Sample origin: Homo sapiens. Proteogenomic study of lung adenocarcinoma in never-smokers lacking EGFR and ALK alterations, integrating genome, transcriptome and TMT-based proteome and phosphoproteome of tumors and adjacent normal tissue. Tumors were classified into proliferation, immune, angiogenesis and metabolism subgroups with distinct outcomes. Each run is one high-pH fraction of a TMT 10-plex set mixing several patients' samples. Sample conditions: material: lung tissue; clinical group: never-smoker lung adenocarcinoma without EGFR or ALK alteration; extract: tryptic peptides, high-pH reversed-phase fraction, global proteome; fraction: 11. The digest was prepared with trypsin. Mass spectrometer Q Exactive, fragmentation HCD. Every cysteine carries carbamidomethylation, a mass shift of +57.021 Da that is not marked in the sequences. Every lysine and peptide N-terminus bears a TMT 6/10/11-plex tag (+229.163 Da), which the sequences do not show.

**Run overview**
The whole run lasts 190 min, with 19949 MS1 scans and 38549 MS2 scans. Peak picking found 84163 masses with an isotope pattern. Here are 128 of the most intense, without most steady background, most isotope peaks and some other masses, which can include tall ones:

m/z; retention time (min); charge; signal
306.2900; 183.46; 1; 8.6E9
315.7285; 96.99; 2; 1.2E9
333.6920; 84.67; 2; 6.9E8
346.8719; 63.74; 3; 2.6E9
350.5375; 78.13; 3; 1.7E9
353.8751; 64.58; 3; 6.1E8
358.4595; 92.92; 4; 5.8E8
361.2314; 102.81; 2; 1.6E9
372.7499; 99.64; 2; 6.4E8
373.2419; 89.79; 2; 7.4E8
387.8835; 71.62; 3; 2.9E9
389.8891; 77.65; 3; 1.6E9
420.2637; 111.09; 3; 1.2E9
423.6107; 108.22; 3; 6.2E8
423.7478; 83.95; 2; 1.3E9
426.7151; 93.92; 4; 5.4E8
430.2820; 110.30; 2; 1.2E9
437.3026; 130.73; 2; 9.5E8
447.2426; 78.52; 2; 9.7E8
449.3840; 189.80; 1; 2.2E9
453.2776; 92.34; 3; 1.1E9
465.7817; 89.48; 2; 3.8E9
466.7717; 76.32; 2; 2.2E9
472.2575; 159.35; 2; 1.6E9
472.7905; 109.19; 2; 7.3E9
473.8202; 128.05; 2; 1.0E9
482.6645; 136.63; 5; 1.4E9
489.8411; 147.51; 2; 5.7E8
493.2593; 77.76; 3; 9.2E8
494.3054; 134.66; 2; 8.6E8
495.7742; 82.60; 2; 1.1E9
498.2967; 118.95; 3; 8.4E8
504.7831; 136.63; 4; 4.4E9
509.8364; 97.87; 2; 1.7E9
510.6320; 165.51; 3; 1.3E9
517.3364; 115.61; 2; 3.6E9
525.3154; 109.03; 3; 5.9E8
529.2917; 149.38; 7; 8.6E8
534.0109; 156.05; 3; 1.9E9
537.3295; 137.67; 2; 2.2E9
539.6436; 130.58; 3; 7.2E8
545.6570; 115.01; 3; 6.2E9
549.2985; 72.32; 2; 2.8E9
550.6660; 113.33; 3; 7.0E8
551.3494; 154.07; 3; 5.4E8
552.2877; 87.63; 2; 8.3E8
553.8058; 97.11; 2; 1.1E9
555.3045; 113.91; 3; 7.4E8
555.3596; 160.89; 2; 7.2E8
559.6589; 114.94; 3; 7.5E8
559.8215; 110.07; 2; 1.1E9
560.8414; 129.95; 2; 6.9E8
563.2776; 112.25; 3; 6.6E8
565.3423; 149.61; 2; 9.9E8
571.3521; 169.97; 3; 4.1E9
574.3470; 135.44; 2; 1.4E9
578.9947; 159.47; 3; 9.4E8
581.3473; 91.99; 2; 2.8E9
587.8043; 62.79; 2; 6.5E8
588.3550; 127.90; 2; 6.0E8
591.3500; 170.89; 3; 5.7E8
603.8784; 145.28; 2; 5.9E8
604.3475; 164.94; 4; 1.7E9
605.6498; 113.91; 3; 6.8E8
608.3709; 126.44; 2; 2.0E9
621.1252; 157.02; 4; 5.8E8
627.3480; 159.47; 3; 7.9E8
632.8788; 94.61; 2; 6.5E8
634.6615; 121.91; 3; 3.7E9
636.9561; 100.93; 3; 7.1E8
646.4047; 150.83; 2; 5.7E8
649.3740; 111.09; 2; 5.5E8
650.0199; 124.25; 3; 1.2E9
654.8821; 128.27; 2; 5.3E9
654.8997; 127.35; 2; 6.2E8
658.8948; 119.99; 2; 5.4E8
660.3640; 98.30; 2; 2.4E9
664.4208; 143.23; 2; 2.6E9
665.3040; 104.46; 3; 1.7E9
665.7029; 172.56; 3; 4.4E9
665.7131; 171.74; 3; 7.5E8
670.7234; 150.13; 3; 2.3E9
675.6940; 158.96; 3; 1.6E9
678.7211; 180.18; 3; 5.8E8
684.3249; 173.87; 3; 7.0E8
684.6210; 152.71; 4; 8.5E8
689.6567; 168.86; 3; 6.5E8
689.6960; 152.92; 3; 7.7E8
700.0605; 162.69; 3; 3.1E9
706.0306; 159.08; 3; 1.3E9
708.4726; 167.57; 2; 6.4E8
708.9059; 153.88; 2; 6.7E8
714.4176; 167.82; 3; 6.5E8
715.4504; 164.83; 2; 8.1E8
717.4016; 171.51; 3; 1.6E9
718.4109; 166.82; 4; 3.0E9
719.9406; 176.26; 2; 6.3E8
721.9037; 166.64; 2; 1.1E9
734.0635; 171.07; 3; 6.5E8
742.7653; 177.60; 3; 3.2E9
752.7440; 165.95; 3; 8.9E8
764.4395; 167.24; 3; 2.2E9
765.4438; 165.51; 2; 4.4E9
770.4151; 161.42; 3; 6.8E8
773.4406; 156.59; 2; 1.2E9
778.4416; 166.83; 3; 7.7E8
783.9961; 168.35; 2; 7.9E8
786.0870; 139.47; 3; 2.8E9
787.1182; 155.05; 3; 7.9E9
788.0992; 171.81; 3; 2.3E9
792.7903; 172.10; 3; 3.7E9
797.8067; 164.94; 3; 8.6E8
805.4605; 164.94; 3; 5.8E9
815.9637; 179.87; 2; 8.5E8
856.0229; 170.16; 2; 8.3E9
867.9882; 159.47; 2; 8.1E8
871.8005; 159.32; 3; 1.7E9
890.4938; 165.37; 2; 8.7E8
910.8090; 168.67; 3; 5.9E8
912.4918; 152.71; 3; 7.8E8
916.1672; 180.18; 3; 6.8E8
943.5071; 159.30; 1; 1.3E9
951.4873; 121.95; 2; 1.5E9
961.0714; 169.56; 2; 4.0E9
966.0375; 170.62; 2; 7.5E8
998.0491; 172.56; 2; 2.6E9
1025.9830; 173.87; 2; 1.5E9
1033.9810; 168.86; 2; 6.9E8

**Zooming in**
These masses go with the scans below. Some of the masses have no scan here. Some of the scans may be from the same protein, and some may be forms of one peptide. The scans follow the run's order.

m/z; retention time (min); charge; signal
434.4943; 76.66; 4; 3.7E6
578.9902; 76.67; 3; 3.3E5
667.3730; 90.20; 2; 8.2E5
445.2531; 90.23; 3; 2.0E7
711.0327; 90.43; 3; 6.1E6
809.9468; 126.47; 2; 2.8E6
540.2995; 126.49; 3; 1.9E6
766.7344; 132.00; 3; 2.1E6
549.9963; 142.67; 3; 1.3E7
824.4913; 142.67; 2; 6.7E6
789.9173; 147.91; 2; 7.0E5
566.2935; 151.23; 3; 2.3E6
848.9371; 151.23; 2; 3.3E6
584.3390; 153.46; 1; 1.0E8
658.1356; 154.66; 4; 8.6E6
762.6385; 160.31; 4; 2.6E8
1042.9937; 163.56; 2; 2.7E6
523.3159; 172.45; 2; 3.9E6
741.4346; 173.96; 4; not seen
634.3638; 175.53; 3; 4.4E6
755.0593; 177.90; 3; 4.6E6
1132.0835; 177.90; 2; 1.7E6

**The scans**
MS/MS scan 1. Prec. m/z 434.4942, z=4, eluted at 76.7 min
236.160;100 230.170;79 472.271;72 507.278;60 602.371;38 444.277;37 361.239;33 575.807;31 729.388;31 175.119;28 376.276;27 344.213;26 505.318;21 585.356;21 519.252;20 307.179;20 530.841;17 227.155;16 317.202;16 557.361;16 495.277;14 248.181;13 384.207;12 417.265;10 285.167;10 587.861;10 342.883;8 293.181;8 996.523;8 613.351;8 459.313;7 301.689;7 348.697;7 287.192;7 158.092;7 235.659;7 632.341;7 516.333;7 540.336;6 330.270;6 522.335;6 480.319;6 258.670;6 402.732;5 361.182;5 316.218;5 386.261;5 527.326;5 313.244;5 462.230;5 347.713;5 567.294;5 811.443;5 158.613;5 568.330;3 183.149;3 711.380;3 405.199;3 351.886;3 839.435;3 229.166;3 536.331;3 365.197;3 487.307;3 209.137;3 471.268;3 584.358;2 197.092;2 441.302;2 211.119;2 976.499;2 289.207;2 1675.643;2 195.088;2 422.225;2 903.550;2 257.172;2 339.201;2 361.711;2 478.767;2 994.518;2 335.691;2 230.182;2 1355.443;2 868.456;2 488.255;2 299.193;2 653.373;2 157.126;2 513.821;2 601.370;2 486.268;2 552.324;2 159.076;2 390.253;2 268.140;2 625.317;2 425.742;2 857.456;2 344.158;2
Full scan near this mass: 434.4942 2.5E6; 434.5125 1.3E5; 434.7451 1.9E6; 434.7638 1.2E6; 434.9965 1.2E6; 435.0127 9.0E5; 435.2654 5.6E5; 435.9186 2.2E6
First choice: GGQLHGARPLGTGER, very high
From: 2-oxoglutarate and iron-dependent oxygenase domain-containing protein 2 (OGFOD2, Q6N063)
Fragment annotation: 175.119 y1+; 361.182 y3+; 462.230 y4+; 519.252 y5+; 632.341 y6+; 729.388 y7+; 365.197 y7++; 478.767 y9++; 507.278 y10++; 575.807 y11++; 384.207 y11+++; 287.192 b1+; 344.213 b2+; 472.271 b3+; 585.356 b4+; 361.711 b5++; 425.742 b7++; 158.092 y1-NH3+; 344.158 y3-NH3+; 711.380 y7-H2O+; 868.456 y8-NH3+; 996.523 y10-NH3+; 567.294 y11-NH3++; 568.330 b4-NH3+; 495.277 b8-NH3++; 316.218 a2+; 444.277 a3+; 557.361 a4+; 159.076 int(GT); 195.088 int(HG); 285.167 int(GAR); 422.225 int(HGAR); 230.170 tag ion

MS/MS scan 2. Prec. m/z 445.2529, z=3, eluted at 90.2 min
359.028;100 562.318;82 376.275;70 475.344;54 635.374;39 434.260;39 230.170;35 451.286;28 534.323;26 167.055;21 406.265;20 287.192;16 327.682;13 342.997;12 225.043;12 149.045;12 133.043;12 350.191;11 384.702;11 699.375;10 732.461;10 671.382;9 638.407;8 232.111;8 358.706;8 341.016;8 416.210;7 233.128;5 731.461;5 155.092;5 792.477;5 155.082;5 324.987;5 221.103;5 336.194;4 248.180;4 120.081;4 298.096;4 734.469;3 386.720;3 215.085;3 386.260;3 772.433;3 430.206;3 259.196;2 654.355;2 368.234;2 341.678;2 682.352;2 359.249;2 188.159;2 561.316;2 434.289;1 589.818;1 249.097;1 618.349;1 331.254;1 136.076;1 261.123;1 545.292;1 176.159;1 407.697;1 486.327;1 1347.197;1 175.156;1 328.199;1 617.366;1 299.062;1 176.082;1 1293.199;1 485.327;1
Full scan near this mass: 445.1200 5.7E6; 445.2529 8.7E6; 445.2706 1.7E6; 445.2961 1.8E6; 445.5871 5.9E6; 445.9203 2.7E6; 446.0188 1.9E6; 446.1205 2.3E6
First choice: GFQHCVK, very high
From: Lipopolysaccharide-responsive and beige-like anchor protein (LRBA, P50851) (or a close relative)
Fragment annotation: 376.275 y1+; 475.344 y2+; 635.374 y3+; 772.433 y4+; 386.720 y4++; 287.192 b1+; 434.260 b2+; 562.318 b3+; 699.375 b4+; 350.191 b4++; 430.206 b5++; 359.249 y1-NH3+; 617.366 y3-H2O+; 618.349 y3-NH3+; 545.292 b3-NH3+; 682.352 b4-NH3+; 341.678 b4-NH3++; 259.196 a1+; 406.265 a2+; 534.323 a3+; 671.382 a4+; 298.096 int(HC); 120.081 immonium F; 133.043 immonium C(cam); 230.170 tag ion

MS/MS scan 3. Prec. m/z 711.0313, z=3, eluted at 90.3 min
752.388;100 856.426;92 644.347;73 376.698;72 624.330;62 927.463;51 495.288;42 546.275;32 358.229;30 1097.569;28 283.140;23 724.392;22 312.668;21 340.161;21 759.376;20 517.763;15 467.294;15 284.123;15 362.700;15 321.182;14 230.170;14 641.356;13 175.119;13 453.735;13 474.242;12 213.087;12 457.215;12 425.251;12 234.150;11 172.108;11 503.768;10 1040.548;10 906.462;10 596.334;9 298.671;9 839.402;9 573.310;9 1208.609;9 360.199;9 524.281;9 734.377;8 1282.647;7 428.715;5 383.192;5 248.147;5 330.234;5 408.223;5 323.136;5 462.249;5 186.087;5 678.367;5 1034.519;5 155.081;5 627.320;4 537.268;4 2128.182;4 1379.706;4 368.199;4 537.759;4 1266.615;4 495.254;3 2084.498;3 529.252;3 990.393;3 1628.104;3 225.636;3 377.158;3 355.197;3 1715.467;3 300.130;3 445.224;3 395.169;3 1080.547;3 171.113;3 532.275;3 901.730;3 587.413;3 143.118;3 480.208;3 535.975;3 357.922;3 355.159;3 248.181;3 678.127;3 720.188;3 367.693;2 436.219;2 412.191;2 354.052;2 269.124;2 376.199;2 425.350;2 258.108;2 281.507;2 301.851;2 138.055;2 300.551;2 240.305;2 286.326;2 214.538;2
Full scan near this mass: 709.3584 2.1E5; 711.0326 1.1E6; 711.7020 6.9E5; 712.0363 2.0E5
First choice: QHEQPGQGIAPDAVNGQR, very high
From: Lipopolysaccharide-responsive and beige-like anchor protein (LRBA, P50851)
Fragment annotation: 175.119 y1+; 360.199 y3+; 474.242 y4+; 573.310 y5+; 644.347 y6+; 759.376 y7+; 856.426 y8+; 428.715 y8++; 927.463 y9+; 1040.548 y10+; 1097.569 y11+; 1282.647 y13+; 1379.706 y14+; 358.229 b1+; 495.288 b2+; 248.147 b2++; 624.330 b3+; 312.668 b3++; 752.388 b4+; 376.698 b4++; 906.462 b6+; 453.735 b6++; 1034.519 b7+; 517.763 b7++; 546.275 b8++; 457.215 y4-NH3+; 627.320 y6-NH3+; 839.402 y8-NH3+; 1080.547 y11-NH3+; 1208.609 y12-NH3+; 734.377 b4-H2O+; 367.693 b4-H2O++; 445.224 b6-NH3++; 537.268 b8-H2O++; 537.759 b8-NH3++; 330.234 a1+; 467.294 a2+; 596.334 a3+; 724.392 a4+; 143.118 int(GI-CO); 155.081 int(PG); 171.113 int(GI); 186.087 int(GQ); 213.087 int(PD); 258.108 int(EQ); 283.140 int(QPG); 284.123 int(APD); 300.130 int(NGQ); 340.161 int(PGQG); 355.159 int(EQP); 377.158 int(HEQ-H2O); 383.192 int(PDAV); 395.169 int(HEQ); 524.281 int(PGQGIA); 230.170 tag ion

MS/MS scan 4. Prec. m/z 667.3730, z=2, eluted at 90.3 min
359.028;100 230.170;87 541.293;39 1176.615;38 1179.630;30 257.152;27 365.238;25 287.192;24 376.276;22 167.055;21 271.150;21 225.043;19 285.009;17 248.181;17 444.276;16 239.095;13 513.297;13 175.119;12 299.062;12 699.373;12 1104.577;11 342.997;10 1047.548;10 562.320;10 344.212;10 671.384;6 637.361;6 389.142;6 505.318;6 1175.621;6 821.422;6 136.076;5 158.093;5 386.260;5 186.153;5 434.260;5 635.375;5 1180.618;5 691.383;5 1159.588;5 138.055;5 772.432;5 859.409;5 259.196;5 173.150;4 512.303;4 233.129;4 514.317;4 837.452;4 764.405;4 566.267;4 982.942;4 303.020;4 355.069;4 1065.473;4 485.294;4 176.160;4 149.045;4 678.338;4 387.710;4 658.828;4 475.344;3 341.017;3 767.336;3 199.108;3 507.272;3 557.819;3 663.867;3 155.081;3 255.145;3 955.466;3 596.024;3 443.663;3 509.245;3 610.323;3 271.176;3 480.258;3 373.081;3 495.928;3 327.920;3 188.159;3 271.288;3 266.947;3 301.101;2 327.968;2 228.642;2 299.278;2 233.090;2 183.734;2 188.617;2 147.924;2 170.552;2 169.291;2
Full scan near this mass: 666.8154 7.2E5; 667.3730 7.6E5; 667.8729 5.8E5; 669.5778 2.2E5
Same neutral mass as scan 2, at another charge and at about the same time. Shared peaks include that scan's b1+, b2+, b3+, b4+, y1+, y2+, y3+ and y4+.
First choice: GFQHCVK, high
From: Lipopolysaccharide-responsive and beige-like anchor protein (LRBA, P50851) (or a close relative)
Fragment annotation: 376.276 y1+; 475.344 y2+; 635.375 y3+; 772.432 y4+; 287.192 b1+; 434.260 b2+; 562.320 b3+; 699.373 b4+; 859.409 b5+; 259.196 a1+; 671.384 a4+; 230.170 tag ion

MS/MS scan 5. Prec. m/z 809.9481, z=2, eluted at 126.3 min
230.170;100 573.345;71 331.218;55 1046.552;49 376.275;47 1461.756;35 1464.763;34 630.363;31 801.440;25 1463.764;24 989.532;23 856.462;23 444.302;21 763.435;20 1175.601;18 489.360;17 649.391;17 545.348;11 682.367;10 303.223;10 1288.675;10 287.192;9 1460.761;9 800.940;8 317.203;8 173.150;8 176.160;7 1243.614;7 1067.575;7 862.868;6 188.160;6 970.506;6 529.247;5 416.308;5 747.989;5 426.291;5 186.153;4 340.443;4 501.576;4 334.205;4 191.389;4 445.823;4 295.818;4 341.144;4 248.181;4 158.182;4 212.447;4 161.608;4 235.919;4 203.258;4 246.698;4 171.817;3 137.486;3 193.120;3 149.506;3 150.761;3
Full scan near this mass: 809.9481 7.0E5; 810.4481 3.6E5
First choice: TLEGPENCLK, very high
From: Lipopolysaccharide-responsive and beige-like anchor protein (LRBA, P50851)
Fragment annotation: 376.275 y1+; 489.360 y2+; 649.391 y3+; 763.435 y4+; 989.532 y6+; 1046.552 y7+; 1175.601 y8+; 1288.675 y9+; 331.218 b1+; 444.302 b2+; 573.345 b3+; 630.363 b4+; 856.462 b6+; 970.506 b7+; 1243.614 b9+; 426.291 b2-H2O+; 303.223 a1+; 416.308 a2+; 545.348 a3+; 800.940 parent-H2O++; 801.440 parent-NH3++; 341.144 int(PEN); 230.170 tag ion

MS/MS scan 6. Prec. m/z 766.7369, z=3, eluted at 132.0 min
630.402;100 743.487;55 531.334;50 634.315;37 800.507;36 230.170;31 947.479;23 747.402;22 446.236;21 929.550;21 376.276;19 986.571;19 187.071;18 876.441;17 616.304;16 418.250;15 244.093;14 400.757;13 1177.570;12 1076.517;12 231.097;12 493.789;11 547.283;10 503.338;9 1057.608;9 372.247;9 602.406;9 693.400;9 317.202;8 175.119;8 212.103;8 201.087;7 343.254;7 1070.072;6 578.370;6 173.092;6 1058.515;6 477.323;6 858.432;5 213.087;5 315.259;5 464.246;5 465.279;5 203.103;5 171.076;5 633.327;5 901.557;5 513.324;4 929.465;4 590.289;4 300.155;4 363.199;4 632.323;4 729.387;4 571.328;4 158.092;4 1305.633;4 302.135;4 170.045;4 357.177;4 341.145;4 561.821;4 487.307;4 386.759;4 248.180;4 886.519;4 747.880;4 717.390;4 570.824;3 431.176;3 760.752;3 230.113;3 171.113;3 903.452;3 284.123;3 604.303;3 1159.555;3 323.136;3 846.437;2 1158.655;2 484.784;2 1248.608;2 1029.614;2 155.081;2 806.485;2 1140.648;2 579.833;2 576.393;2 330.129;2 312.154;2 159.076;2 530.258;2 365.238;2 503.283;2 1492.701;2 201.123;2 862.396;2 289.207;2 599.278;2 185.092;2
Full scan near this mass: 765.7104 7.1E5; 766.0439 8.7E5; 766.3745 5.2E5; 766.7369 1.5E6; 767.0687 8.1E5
First choice: STLVLGEGATEAEISM(ox)TSTR, high
From: Protein AMBP (AMBP, P02760)
Fragment annotation: 175.119 y1+; 363.199 y3+; 464.246 y4+; 317.202 b1+; 418.250 b2+; 531.334 b3+; 630.402 b4+; 743.487 b5+; 800.507 b6+; 929.550 b7+; 986.571 b8+; 1057.608 b9+; 1158.655 b10+; 158.092 y1-NH3+; 446.236 y4-H2O+; 547.283 y5-CH4SO+; 634.315 y6-CH4SO+; 341.145 y6-NH3++; 747.402 y7-CH4SO+; 876.441 y8-CH4SO+; 947.479 y9-CH4SO+; 1076.517 y10-CH4SO+; 1177.570 y11-CH4SO+; 1248.608 y12-CH4SO+; 1305.633 y13-CH4SO+; 513.324 b3-H2O+; 1140.648 b10-H2O+; 289.207 a1+; 503.338 a3+; 602.406 a4+; 901.557 a7+; 1029.614 a9+; 155.081 int(AT-H2O); 159.076 int(GE-CO); 171.113 int(LG); 173.092 int(AT); 187.071 int(GE); 201.087 int(EA); 201.123 int(IS); 203.103 int(TE-CO); 212.103 int(GAT-H2O); 213.087 int(TE-H2O); 230.113 int(GAT); 231.097 int(TE); 244.093 int(GEG); 284.123 int(ATE-H2O); 300.155 int(LGE); 302.135 int(ATE); 330.129 int(EAE); 357.177 int(LGEG); 431.176 int(TEAE); 230.170 tag ion

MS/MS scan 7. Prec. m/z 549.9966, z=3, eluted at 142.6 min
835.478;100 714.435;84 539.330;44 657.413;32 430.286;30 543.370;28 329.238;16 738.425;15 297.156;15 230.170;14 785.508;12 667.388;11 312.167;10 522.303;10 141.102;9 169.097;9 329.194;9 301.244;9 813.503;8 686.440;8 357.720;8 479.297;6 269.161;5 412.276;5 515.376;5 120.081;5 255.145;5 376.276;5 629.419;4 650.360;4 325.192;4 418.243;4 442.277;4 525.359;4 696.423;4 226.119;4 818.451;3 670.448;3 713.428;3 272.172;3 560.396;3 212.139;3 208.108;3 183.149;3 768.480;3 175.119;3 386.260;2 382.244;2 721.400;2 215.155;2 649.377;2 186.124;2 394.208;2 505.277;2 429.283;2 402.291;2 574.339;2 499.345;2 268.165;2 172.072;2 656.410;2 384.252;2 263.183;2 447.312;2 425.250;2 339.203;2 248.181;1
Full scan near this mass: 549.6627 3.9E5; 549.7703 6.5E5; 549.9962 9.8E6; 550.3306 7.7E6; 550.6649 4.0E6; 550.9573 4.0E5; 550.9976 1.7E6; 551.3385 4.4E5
First choice: VTLNGVPAQPLGPR, very high
From: Intercellular adhesion molecule 1 (ICAM1, P05362)
Fragment annotation: 175.119 y1+; 272.172 y2+; 329.194 y3+; 442.277 y4+; 539.330 y5+; 667.388 y6+; 738.425 y7+; 835.478 y8+; 418.243 y8++; 329.238 b1+; 430.286 b2+; 543.370 b3+; 657.413 b4+; 714.435 b5+; 813.503 b6+; 255.145 y2-NH3+; 312.167 y3-NH3+; 425.250 y4-NH3+; 522.303 y5-NH3+; 650.360 y6-NH3+; 721.400 y7-NH3+; 818.451 y8-NH3+; 412.276 b2-H2O+; 525.359 b3-H2O+; 696.423 b5-H2O+; 301.244 a1+; 402.291 a2+; 515.376 a3+; 629.419 a4+; 686.440 a5+; 785.508 a6+; 141.102 int(PA-CO); 169.097 int(PA); 172.072 int(NG); 226.119 int(QP); 268.165 int(VPA); 297.156 int(PAQ); 339.203 int(QPL); 394.208 int(PAQP); 230.170 tag ion

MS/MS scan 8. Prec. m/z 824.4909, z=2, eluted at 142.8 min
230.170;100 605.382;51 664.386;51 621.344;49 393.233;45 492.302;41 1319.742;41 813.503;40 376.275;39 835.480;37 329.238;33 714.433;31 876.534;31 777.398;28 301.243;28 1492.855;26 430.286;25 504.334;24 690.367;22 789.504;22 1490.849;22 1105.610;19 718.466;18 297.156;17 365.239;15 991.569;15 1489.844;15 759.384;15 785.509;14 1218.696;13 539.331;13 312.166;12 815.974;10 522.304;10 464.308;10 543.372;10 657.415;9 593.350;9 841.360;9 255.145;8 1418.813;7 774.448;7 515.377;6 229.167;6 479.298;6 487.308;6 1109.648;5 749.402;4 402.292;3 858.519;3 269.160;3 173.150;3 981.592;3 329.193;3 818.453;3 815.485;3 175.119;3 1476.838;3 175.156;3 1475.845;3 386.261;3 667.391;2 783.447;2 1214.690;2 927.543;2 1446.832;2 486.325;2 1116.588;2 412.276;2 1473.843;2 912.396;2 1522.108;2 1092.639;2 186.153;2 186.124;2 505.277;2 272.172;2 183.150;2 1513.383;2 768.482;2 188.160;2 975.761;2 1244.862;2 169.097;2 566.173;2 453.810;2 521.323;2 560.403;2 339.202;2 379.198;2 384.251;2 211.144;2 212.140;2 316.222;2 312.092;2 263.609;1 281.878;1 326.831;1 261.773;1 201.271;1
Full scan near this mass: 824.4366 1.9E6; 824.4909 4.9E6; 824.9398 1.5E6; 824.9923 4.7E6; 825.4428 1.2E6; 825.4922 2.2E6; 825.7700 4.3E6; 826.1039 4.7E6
The same neutral mass as scan 7, at another charge and at about the same time. Shared peaks include that scan's b5+, b6+, y1+, y2+, y3+, y5+, y6+ and y8+.
First choice: VTLNGVPAQPLGPR, very high
From: Intercellular adhesion molecule 1 (ICAM1, P05362)
Fragment annotation: 175.119 y1+; 272.172 y2+; 329.193 y3+; 539.331 y5+; 667.391 y6+; 835.480 y8+; 991.569 y10+; 1105.610 y11+; 1218.696 y12+; 1319.742 y13+; 329.238 b1+; 430.286 b2+; 543.372 b3+; 657.415 b4+; 714.433 b5+; 813.503 b6+; 981.592 b8+; 1109.648 b9+; 255.145 y2-NH3+; 312.166 y3-NH3+; 522.304 y5-NH3+; 818.453 y8-NH3+; 412.276 b2-H2O+; 301.243 a1+; 402.292 a2+; 515.377 a3+; 785.509 a6+; 815.485 parent-H2O++; 815.974 parent-NH3++; 297.156 int(PAQ); 339.202 int(QPL); 230.170 tag ion

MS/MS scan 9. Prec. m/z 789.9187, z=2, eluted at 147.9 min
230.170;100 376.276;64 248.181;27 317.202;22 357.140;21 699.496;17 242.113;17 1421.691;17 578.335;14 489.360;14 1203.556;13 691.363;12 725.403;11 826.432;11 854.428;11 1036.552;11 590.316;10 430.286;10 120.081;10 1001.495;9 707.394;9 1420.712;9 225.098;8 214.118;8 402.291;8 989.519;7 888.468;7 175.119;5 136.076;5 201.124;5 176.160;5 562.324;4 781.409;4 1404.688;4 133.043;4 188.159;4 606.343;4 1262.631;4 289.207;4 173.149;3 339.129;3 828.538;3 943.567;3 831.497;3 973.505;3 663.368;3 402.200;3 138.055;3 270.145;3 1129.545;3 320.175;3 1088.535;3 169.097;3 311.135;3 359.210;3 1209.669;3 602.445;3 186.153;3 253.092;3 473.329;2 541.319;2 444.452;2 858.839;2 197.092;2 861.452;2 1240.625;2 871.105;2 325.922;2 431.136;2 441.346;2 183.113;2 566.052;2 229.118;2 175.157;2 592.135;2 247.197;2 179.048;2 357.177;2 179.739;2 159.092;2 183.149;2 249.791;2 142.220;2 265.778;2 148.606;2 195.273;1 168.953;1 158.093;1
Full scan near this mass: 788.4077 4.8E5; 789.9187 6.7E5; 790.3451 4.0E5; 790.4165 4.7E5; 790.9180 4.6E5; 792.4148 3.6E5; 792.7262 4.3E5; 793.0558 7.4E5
First choice: SLCTYFSDK, very high
From: Zinc finger ZZ-type and EF-hand domain-containing protein 1 (ZZEF1, O43149)
Fragment annotation: 376.276 y1+; 578.335 y3+; 725.403 y4+; 888.468 y5+; 989.519 y6+; 1262.631 y8+; 317.202 b1+; 430.286 b2+; 590.316 b3+; 691.363 b4+; 854.428 b5+; 1001.495 b6+; 1088.535 b7+; 1203.556 b8+; 707.394 y4-H2O+; 289.207 a1+; 402.291 a2+; 562.324 a3+; 663.368 a4+; 826.432 a5+; 973.505 a6+; 781.409 parent-NH3++; 120.081 immonium F; 133.043 immonium C(cam); 136.076 immonium Y; 230.170 tag ion

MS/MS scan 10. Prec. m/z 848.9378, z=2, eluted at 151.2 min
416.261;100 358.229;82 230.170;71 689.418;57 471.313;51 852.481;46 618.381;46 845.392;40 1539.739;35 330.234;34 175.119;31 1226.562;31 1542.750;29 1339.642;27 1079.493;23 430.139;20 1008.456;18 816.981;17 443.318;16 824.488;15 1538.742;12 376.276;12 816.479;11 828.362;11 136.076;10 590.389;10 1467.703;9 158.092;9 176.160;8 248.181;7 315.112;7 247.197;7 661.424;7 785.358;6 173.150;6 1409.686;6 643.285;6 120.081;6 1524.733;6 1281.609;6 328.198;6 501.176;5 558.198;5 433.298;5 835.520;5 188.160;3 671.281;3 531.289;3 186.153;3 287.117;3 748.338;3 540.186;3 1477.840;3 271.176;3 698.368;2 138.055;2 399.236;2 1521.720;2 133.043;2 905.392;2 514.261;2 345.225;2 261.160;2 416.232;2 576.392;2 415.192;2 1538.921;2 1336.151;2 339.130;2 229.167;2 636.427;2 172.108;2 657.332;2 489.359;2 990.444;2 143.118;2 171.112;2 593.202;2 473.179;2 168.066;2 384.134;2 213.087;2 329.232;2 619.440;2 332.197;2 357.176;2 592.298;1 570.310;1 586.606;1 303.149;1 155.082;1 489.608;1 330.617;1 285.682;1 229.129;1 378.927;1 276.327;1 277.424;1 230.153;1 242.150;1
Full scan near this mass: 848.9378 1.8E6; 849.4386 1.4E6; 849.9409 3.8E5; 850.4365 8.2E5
First choice: QLFAYPGCDAGIR, very high
From: Lipopolysaccharide-responsive and beige-like anchor protein (LRBA, P50851)
Fragment annotation: 175.119 y1+; 345.225 y3+; 416.261 y4+; 531.289 y5+; 748.338 y7+; 845.392 y8+; 1008.456 y9+; 1079.493 y10+; 1226.562 y11+; 1339.642 y12+; 358.229 b1+; 471.313 b2+; 618.381 b3+; 689.418 b4+; 852.481 b5+; 1281.609 b9+; 158.092 y1-NH3+; 271.176 y2-NH3+; 328.198 y3-NH3+; 399.236 y4-NH3+; 514.261 y5-NH3+; 828.362 y8-NH3+; 990.444 y9-H2O+; 330.234 a1+; 443.318 a2+; 590.389 a3+; 661.424 a4+; 824.488 a5+; 143.118 int(GI-CO); 155.082 int(PG); 171.112 int(GI); 242.150 int(AGI); 261.160 int(LF); 315.112 int(PGC); 332.197 int(LFA); 357.176 int(DAGI); 430.139 int(PGCD); 501.176 int(PGCDA); 558.198 int(PGCDAG); 120.081 immonium F; 133.043 immonium C(cam); 136.076 immonium Y; 230.170 tag ion

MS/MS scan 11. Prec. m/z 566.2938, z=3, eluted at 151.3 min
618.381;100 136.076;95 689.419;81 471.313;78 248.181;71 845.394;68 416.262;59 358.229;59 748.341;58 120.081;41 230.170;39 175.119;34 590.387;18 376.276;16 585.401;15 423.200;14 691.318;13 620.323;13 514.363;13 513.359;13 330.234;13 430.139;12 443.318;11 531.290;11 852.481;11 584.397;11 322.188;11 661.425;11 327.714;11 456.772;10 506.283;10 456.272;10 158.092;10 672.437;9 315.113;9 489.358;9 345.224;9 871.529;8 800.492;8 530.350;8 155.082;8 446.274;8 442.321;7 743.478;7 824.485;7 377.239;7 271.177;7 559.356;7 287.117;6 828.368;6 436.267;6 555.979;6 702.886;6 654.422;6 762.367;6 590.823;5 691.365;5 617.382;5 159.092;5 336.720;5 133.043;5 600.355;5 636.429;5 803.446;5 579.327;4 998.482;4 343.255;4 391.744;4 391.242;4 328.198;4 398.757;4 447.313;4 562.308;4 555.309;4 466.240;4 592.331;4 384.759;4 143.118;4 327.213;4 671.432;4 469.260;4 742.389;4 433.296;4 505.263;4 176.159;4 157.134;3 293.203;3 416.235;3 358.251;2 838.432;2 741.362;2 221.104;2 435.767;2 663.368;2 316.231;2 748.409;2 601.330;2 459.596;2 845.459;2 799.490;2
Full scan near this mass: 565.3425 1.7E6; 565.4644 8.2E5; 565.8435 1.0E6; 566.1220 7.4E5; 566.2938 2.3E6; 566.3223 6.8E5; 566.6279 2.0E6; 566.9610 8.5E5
The same neutral mass as scan 10, at another charge and at about the same time. The peaks in common include scan 10's b4+, b5+, y1+, y3+, y4+, y5+, y7+ and y8+.
First choice: QLFAYPGCDAGIR, very high
From: Lipopolysaccharide-responsive and beige-like anchor protein (LRBA, P50851)
Fragment annotation: 175.119 y1+; 345.224 y3+; 416.262 y4+; 531.290 y5+; 691.318 y6+; 748.341 y7+; 845.394 y8+; 423.200 y8++; 358.229 b1+; 471.313 b2+; 618.381 b3+; 689.419 b4+; 852.481 b5+; 158.092 y1-NH3+; 271.177 y2-NH3+; 327.213 y3-H2O+; 328.198 y3-NH3+; 828.368 y8-NH3+; 330.234 a1+; 443.318 a2+; 590.387 a3+; 661.425 a4+; 824.485 a5+; 155.082 int(PG); 315.113 int(PGC); 430.139 int(PGCD); 120.081 immonium F; 133.043 immonium C(cam); 136.076 immonium Y; 230.170 tag ion

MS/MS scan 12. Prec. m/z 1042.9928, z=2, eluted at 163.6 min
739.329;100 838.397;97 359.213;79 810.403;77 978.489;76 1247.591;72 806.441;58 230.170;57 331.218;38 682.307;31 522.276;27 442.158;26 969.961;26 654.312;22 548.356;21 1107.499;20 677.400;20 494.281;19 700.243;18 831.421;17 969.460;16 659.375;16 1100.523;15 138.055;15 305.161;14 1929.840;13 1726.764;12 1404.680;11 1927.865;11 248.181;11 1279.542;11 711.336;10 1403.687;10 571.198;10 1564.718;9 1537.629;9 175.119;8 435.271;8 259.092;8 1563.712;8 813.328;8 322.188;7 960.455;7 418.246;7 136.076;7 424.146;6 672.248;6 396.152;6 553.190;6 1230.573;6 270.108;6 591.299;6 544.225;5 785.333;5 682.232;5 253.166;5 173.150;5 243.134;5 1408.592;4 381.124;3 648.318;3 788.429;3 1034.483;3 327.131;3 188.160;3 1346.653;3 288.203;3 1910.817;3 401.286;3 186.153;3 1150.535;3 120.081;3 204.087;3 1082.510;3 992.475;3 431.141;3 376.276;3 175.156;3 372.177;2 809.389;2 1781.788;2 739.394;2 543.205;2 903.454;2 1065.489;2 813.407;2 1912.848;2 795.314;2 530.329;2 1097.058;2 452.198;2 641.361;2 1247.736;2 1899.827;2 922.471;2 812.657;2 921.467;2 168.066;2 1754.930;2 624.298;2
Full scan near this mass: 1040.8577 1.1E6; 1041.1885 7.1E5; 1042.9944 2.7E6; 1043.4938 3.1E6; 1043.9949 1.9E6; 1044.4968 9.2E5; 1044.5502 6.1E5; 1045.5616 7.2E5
First choice: EYCGVPGDGDEELLRF, very high
From: Protein AMBP (AMBP, P02760)
Fragment annotation: 322.188 y2+; 435.271 y3+; 548.356 y4+; 677.400 y5+; 806.441 y6+; 921.467 y7+; 978.489 y8+; 1150.535 y10+; 1247.591 y11+; 624.298 y11++; 1346.653 y12+; 1403.687 y13+; 1563.712 y14+; 1726.764 y15+; 359.213 b1+; 522.276 b2+; 682.307 b3+; 739.329 b4+; 838.397 b5+; 992.475 b7+; 1107.499 b8+; 1279.542 b10+; 1408.592 b11+; 1537.629 b12+; 960.455 b15++; 305.161 y2-NH3+; 418.246 y3-NH3+; 788.429 y6-H2O+; 903.454 y7-H2O+; 1230.573 y11-NH3+; 331.218 a1+; 494.281 a2+; 654.312 a3+; 711.336 a4+; 810.403 a5+; 1034.483 parent-NH3++; 243.134 int(EL); 259.092 int(EE); 270.108 int(PGD); 327.131 int(PGDG); 372.177 int(EEL); 381.124 int(YCG); 431.141 int(GDEE); 442.158 int(PGDGD); 571.198 int(PGDGDE); 120.081 immonium F; 136.076 immonium Y; 230.170 tag ion; 922.471 y7+ isotope; 1404.680 y13+ isotope; 1564.718 y14+ isotope

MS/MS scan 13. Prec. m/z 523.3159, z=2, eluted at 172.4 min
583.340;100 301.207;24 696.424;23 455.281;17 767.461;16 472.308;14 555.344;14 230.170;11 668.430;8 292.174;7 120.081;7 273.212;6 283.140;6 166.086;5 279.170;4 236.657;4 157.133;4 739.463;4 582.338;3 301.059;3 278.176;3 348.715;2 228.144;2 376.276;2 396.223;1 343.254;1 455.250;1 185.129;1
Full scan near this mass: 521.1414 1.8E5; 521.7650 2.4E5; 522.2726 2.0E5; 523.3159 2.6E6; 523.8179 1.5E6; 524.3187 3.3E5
First choice: APGQLALF, very high
From: Bifunctional purine biosynthesis protein ATIC (ATIC, P31939)
Fragment annotation: 166.086 y1+; 279.170 y2+; 301.207 b1+; 455.281 b3+; 583.340 b4+; 696.424 b5+; 767.461 b6+; 273.212 a1+; 555.344 a4+; 668.430 a5+; 739.463 a6+; 157.133 int(LA-CO); 185.129 int(LA); 283.140 int(PGQ); 396.223 int(PGQL); 120.081 immonium F; 230.170 tag ion

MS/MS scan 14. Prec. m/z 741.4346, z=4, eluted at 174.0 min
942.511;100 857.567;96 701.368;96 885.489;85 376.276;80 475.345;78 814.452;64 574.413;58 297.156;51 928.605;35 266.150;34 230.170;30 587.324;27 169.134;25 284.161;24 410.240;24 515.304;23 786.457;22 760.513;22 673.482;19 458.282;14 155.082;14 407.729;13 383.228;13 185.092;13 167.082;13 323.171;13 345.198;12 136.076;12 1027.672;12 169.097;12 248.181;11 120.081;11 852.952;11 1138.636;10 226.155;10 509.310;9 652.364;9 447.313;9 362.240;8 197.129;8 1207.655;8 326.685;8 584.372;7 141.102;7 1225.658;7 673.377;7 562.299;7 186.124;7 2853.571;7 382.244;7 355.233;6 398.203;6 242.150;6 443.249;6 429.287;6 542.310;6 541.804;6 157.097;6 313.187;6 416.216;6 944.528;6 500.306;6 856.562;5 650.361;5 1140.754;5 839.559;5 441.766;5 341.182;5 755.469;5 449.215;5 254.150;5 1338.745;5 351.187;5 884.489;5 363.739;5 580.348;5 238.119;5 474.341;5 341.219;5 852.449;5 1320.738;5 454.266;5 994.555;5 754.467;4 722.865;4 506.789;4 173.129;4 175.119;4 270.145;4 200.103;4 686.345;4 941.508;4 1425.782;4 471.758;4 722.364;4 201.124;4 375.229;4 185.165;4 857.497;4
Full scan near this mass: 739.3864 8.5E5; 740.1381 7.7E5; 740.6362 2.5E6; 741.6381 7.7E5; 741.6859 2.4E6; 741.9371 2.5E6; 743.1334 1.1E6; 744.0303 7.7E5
First choice: DLENLAGPVSLSTPAQLVAPSVVVK, very high
From: Lipopolysaccharide-responsive and beige-like anchor protein (LRBA, P50851)
Fragment annotation: 376.276 y1+; 475.345 y2+; 574.413 y3+; 673.482 y4+; 760.513 y5+; 857.567 y6+; 429.287 y6++; 928.605 y7+; 1027.672 y8+; 1140.754 y9+; 345.198 b1+; 458.282 b2+; 587.324 b3+; 701.368 b4+; 814.452 b5+; 885.489 b6+; 942.511 b7+; 1138.636 b9+; 1225.658 b10+; 1338.745 b11+; 1425.782 b12+; 839.559 y6-H2O+; 1207.655 b10-H2O+; 1320.738 b11-H2O+; 673.377 a4+; 786.457 a5+; 857.497 a6+; 141.102 int(PA-CO); 155.082 int(GP); 157.097 int(PS-CO); 167.082 int(PS-H2O); 169.097 int(PA); 169.134 int(PV-CO); 173.129 int(SL-CO); 185.092 int(PS); 197.129 int(PV); 200.103 int(AQ); 201.124 int(SL); 242.150 int(QL); 254.150 int(GPV); 266.150 int(PVS-H2O); 270.145 int(TPA); 284.161 int(PVS); 297.156 int(PAQ); 313.187 int(AQL); 341.182 int(GPVS); 341.219 int(QLV); 383.228 int(PSVV); 398.203 int(TPAQ); 410.240 int(PAQL); 509.310 int(PAQLV); 580.348 int(PAQLVA); 230.170 tag ion

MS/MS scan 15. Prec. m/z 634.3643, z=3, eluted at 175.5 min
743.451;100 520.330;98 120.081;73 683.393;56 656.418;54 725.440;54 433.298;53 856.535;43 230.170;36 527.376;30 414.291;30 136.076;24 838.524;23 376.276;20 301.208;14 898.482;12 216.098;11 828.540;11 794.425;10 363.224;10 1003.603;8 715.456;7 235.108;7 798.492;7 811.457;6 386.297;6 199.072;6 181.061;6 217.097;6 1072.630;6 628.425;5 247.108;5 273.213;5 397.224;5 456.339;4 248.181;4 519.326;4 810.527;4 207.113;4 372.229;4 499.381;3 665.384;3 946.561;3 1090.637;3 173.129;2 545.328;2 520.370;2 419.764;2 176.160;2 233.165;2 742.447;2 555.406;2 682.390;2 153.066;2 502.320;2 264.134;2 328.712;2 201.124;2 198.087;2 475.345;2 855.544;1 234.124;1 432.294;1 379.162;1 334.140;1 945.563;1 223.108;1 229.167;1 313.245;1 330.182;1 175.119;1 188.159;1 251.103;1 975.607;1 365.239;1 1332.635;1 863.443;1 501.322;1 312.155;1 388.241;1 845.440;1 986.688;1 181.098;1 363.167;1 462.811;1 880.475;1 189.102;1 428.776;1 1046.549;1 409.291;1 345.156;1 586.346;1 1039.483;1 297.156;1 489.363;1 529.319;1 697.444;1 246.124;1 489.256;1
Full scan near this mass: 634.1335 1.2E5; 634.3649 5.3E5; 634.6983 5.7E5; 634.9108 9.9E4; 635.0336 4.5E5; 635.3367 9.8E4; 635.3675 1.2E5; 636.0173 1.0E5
First choice: AILESLFSQYSGK, very high
From: Zinc finger ZZ-type and EF-hand domain-containing protein 1 (ZZEF1, O43149)
Fragment annotation: 376.276 y1+; 433.298 y2+; 520.330 y3+; 683.393 y4+; 811.457 y5+; 898.482 y6+; 301.208 b1+; 414.291 b2+; 527.376 b3+; 656.418 b4+; 743.451 b5+; 856.535 b6+; 1003.603 b7+; 1090.637 b8+; 502.320 y3-H2O+; 665.384 y4-H2O+; 794.425 y5-NH3+; 397.224 y5-H2O++; 880.475 y6-H2O+; 725.440 b5-H2O+; 838.524 b6-H2O+; 1072.630 b8-H2O+; 273.213 a1+; 386.297 a2+; 499.381 a3+; 628.425 a4+; 715.456 a5+; 828.540 a6+; 975.607 a7+; 173.129 int(SL-CO); 198.087 int(SQ-H2O); 201.124 int(SL); 207.113 int(FS-CO); 216.098 int(SQ); 217.097 int(FS-H2O); 223.108 int(YS-CO); 235.108 int(FS); 251.103 int(YS); 345.156 int(FSQ-H2O); 363.167 int(FSQ); 379.162 int(SQY); 120.081 immonium F; 136.076 immonium Y; 230.170 tag ion

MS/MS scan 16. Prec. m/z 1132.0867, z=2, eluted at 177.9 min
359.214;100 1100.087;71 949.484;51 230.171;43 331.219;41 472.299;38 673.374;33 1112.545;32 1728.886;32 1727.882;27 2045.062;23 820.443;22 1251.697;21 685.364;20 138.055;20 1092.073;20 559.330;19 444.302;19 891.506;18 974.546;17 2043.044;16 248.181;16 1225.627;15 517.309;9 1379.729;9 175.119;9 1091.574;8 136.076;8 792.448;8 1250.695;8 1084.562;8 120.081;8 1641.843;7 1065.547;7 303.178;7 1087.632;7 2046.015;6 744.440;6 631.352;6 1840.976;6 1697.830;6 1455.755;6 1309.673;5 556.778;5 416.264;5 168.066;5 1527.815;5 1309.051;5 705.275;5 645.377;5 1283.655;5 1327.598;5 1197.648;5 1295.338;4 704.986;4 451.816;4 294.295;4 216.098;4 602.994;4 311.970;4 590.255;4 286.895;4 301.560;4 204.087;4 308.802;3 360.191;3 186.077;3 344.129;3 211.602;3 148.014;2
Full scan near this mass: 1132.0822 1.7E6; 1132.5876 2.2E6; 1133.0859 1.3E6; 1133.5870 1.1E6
First choice: EISNFEYLM(ox)FLNTIAGR, very high
From: Lipopolysaccharide-responsive and beige-like anchor protein (LRBA, P50851) (or a close relative)
Fragment annotation: 175.119 y1+; 303.178 y3+; 416.264 y4+; 517.309 y5+; 631.352 y6+; 744.440 y7+; 891.506 y8+; 359.214 b1+; 472.299 b2+; 559.330 b3+; 673.374 b4+; 820.443 b5+; 949.484 b6+; 1112.545 b7+; 1225.627 b8+; 974.546 y9-CH4SO+; 1087.632 y10-CH4SO+; 1250.695 y11-CH4SO+; 1379.729 y12-CH4SO+; 1727.882 y15-CH4SO+; 331.219 a1+; 444.302 a2+; 645.377 a4+; 792.448 a5+; 1100.087 parent-CH4SO++; 216.098 int(NT); 120.081 immonium F; 136.076 immonium Y; 230.171 tag ion; 1728.886 y15-CH4SO+ isotope

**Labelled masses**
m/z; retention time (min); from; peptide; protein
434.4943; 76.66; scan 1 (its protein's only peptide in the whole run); GGQLHGARPLGTGER; OGFOD2 (rests on one peptide)
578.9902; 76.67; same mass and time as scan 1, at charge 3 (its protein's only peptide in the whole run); GGQLHGARPLGTGER; OGFOD2 (rests on one peptide)
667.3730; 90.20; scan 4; GFQHCVK; LRBA (or a close relative)
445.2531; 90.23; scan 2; GFQHCVK; LRBA (or a close relative)
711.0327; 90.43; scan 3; QHEQPGQGIAPDAVNGQR; LRBA
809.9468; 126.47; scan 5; TLEGPENCLK; LRBA
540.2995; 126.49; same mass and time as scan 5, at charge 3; TLEGPENCLK; LRBA
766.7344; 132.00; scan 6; STLVLGEGATEAEISM(ox)TSTR; AMBP
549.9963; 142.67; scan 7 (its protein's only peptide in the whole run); VTLNGVPAQPLGPR; ICAM1 (rests on one peptide)
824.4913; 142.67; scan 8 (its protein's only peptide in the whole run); VTLNGVPAQPLGPR; ICAM1 (rests on one peptide)
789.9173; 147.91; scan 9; SLCTYFSDK; ZZEF1
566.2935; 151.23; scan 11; QLFAYPGCDAGIR; LRBA
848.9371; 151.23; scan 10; QLFAYPGCDAGIR; LRBA
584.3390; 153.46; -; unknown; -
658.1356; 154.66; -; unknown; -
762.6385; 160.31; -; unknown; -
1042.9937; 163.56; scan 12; EYCGVPGDGDEELLRF; AMBP
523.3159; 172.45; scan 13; APGQLALF; ATIC
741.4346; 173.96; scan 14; DLENLAGPVSLSTPAQLVAPSVVVK; LRBA
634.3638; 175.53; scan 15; AILESLFSQYSGK; ZZEF1
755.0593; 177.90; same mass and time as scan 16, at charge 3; EISNFEYLM(ox)FLNTIAGR; LRBA (or a close relative)
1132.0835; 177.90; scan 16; EISNFEYLM(ox)FLNTIAGR; LRBA (or a close relative)

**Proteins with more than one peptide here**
- Scans 2, 3, 4, 5, 10, 11, 14 and 16: 6 peptides of Lipopolysaccharide-responsive and beige-like anchor protein (LRBA, P50851). These scans cover residues 285-291, 1279-1296, 2070-2094, 2219-2235, 2733-2742 and 2813-2825 of its 2863 residues. 2 of the peptides could also come from a close relative.
- Scans 6 and 12: 2 peptides of Protein AMBP (AMBP, P02760). These scans cover residues 66-85 and 335-350 of its 352 residues.
- Scans 9 and 15: 2 peptides of Zinc finger ZZ-type and EF-hand domain-containing protein 1 (ZZEF1, O43149). These scans cover residues 899-907 and 1007-1019 of its 2961 residues.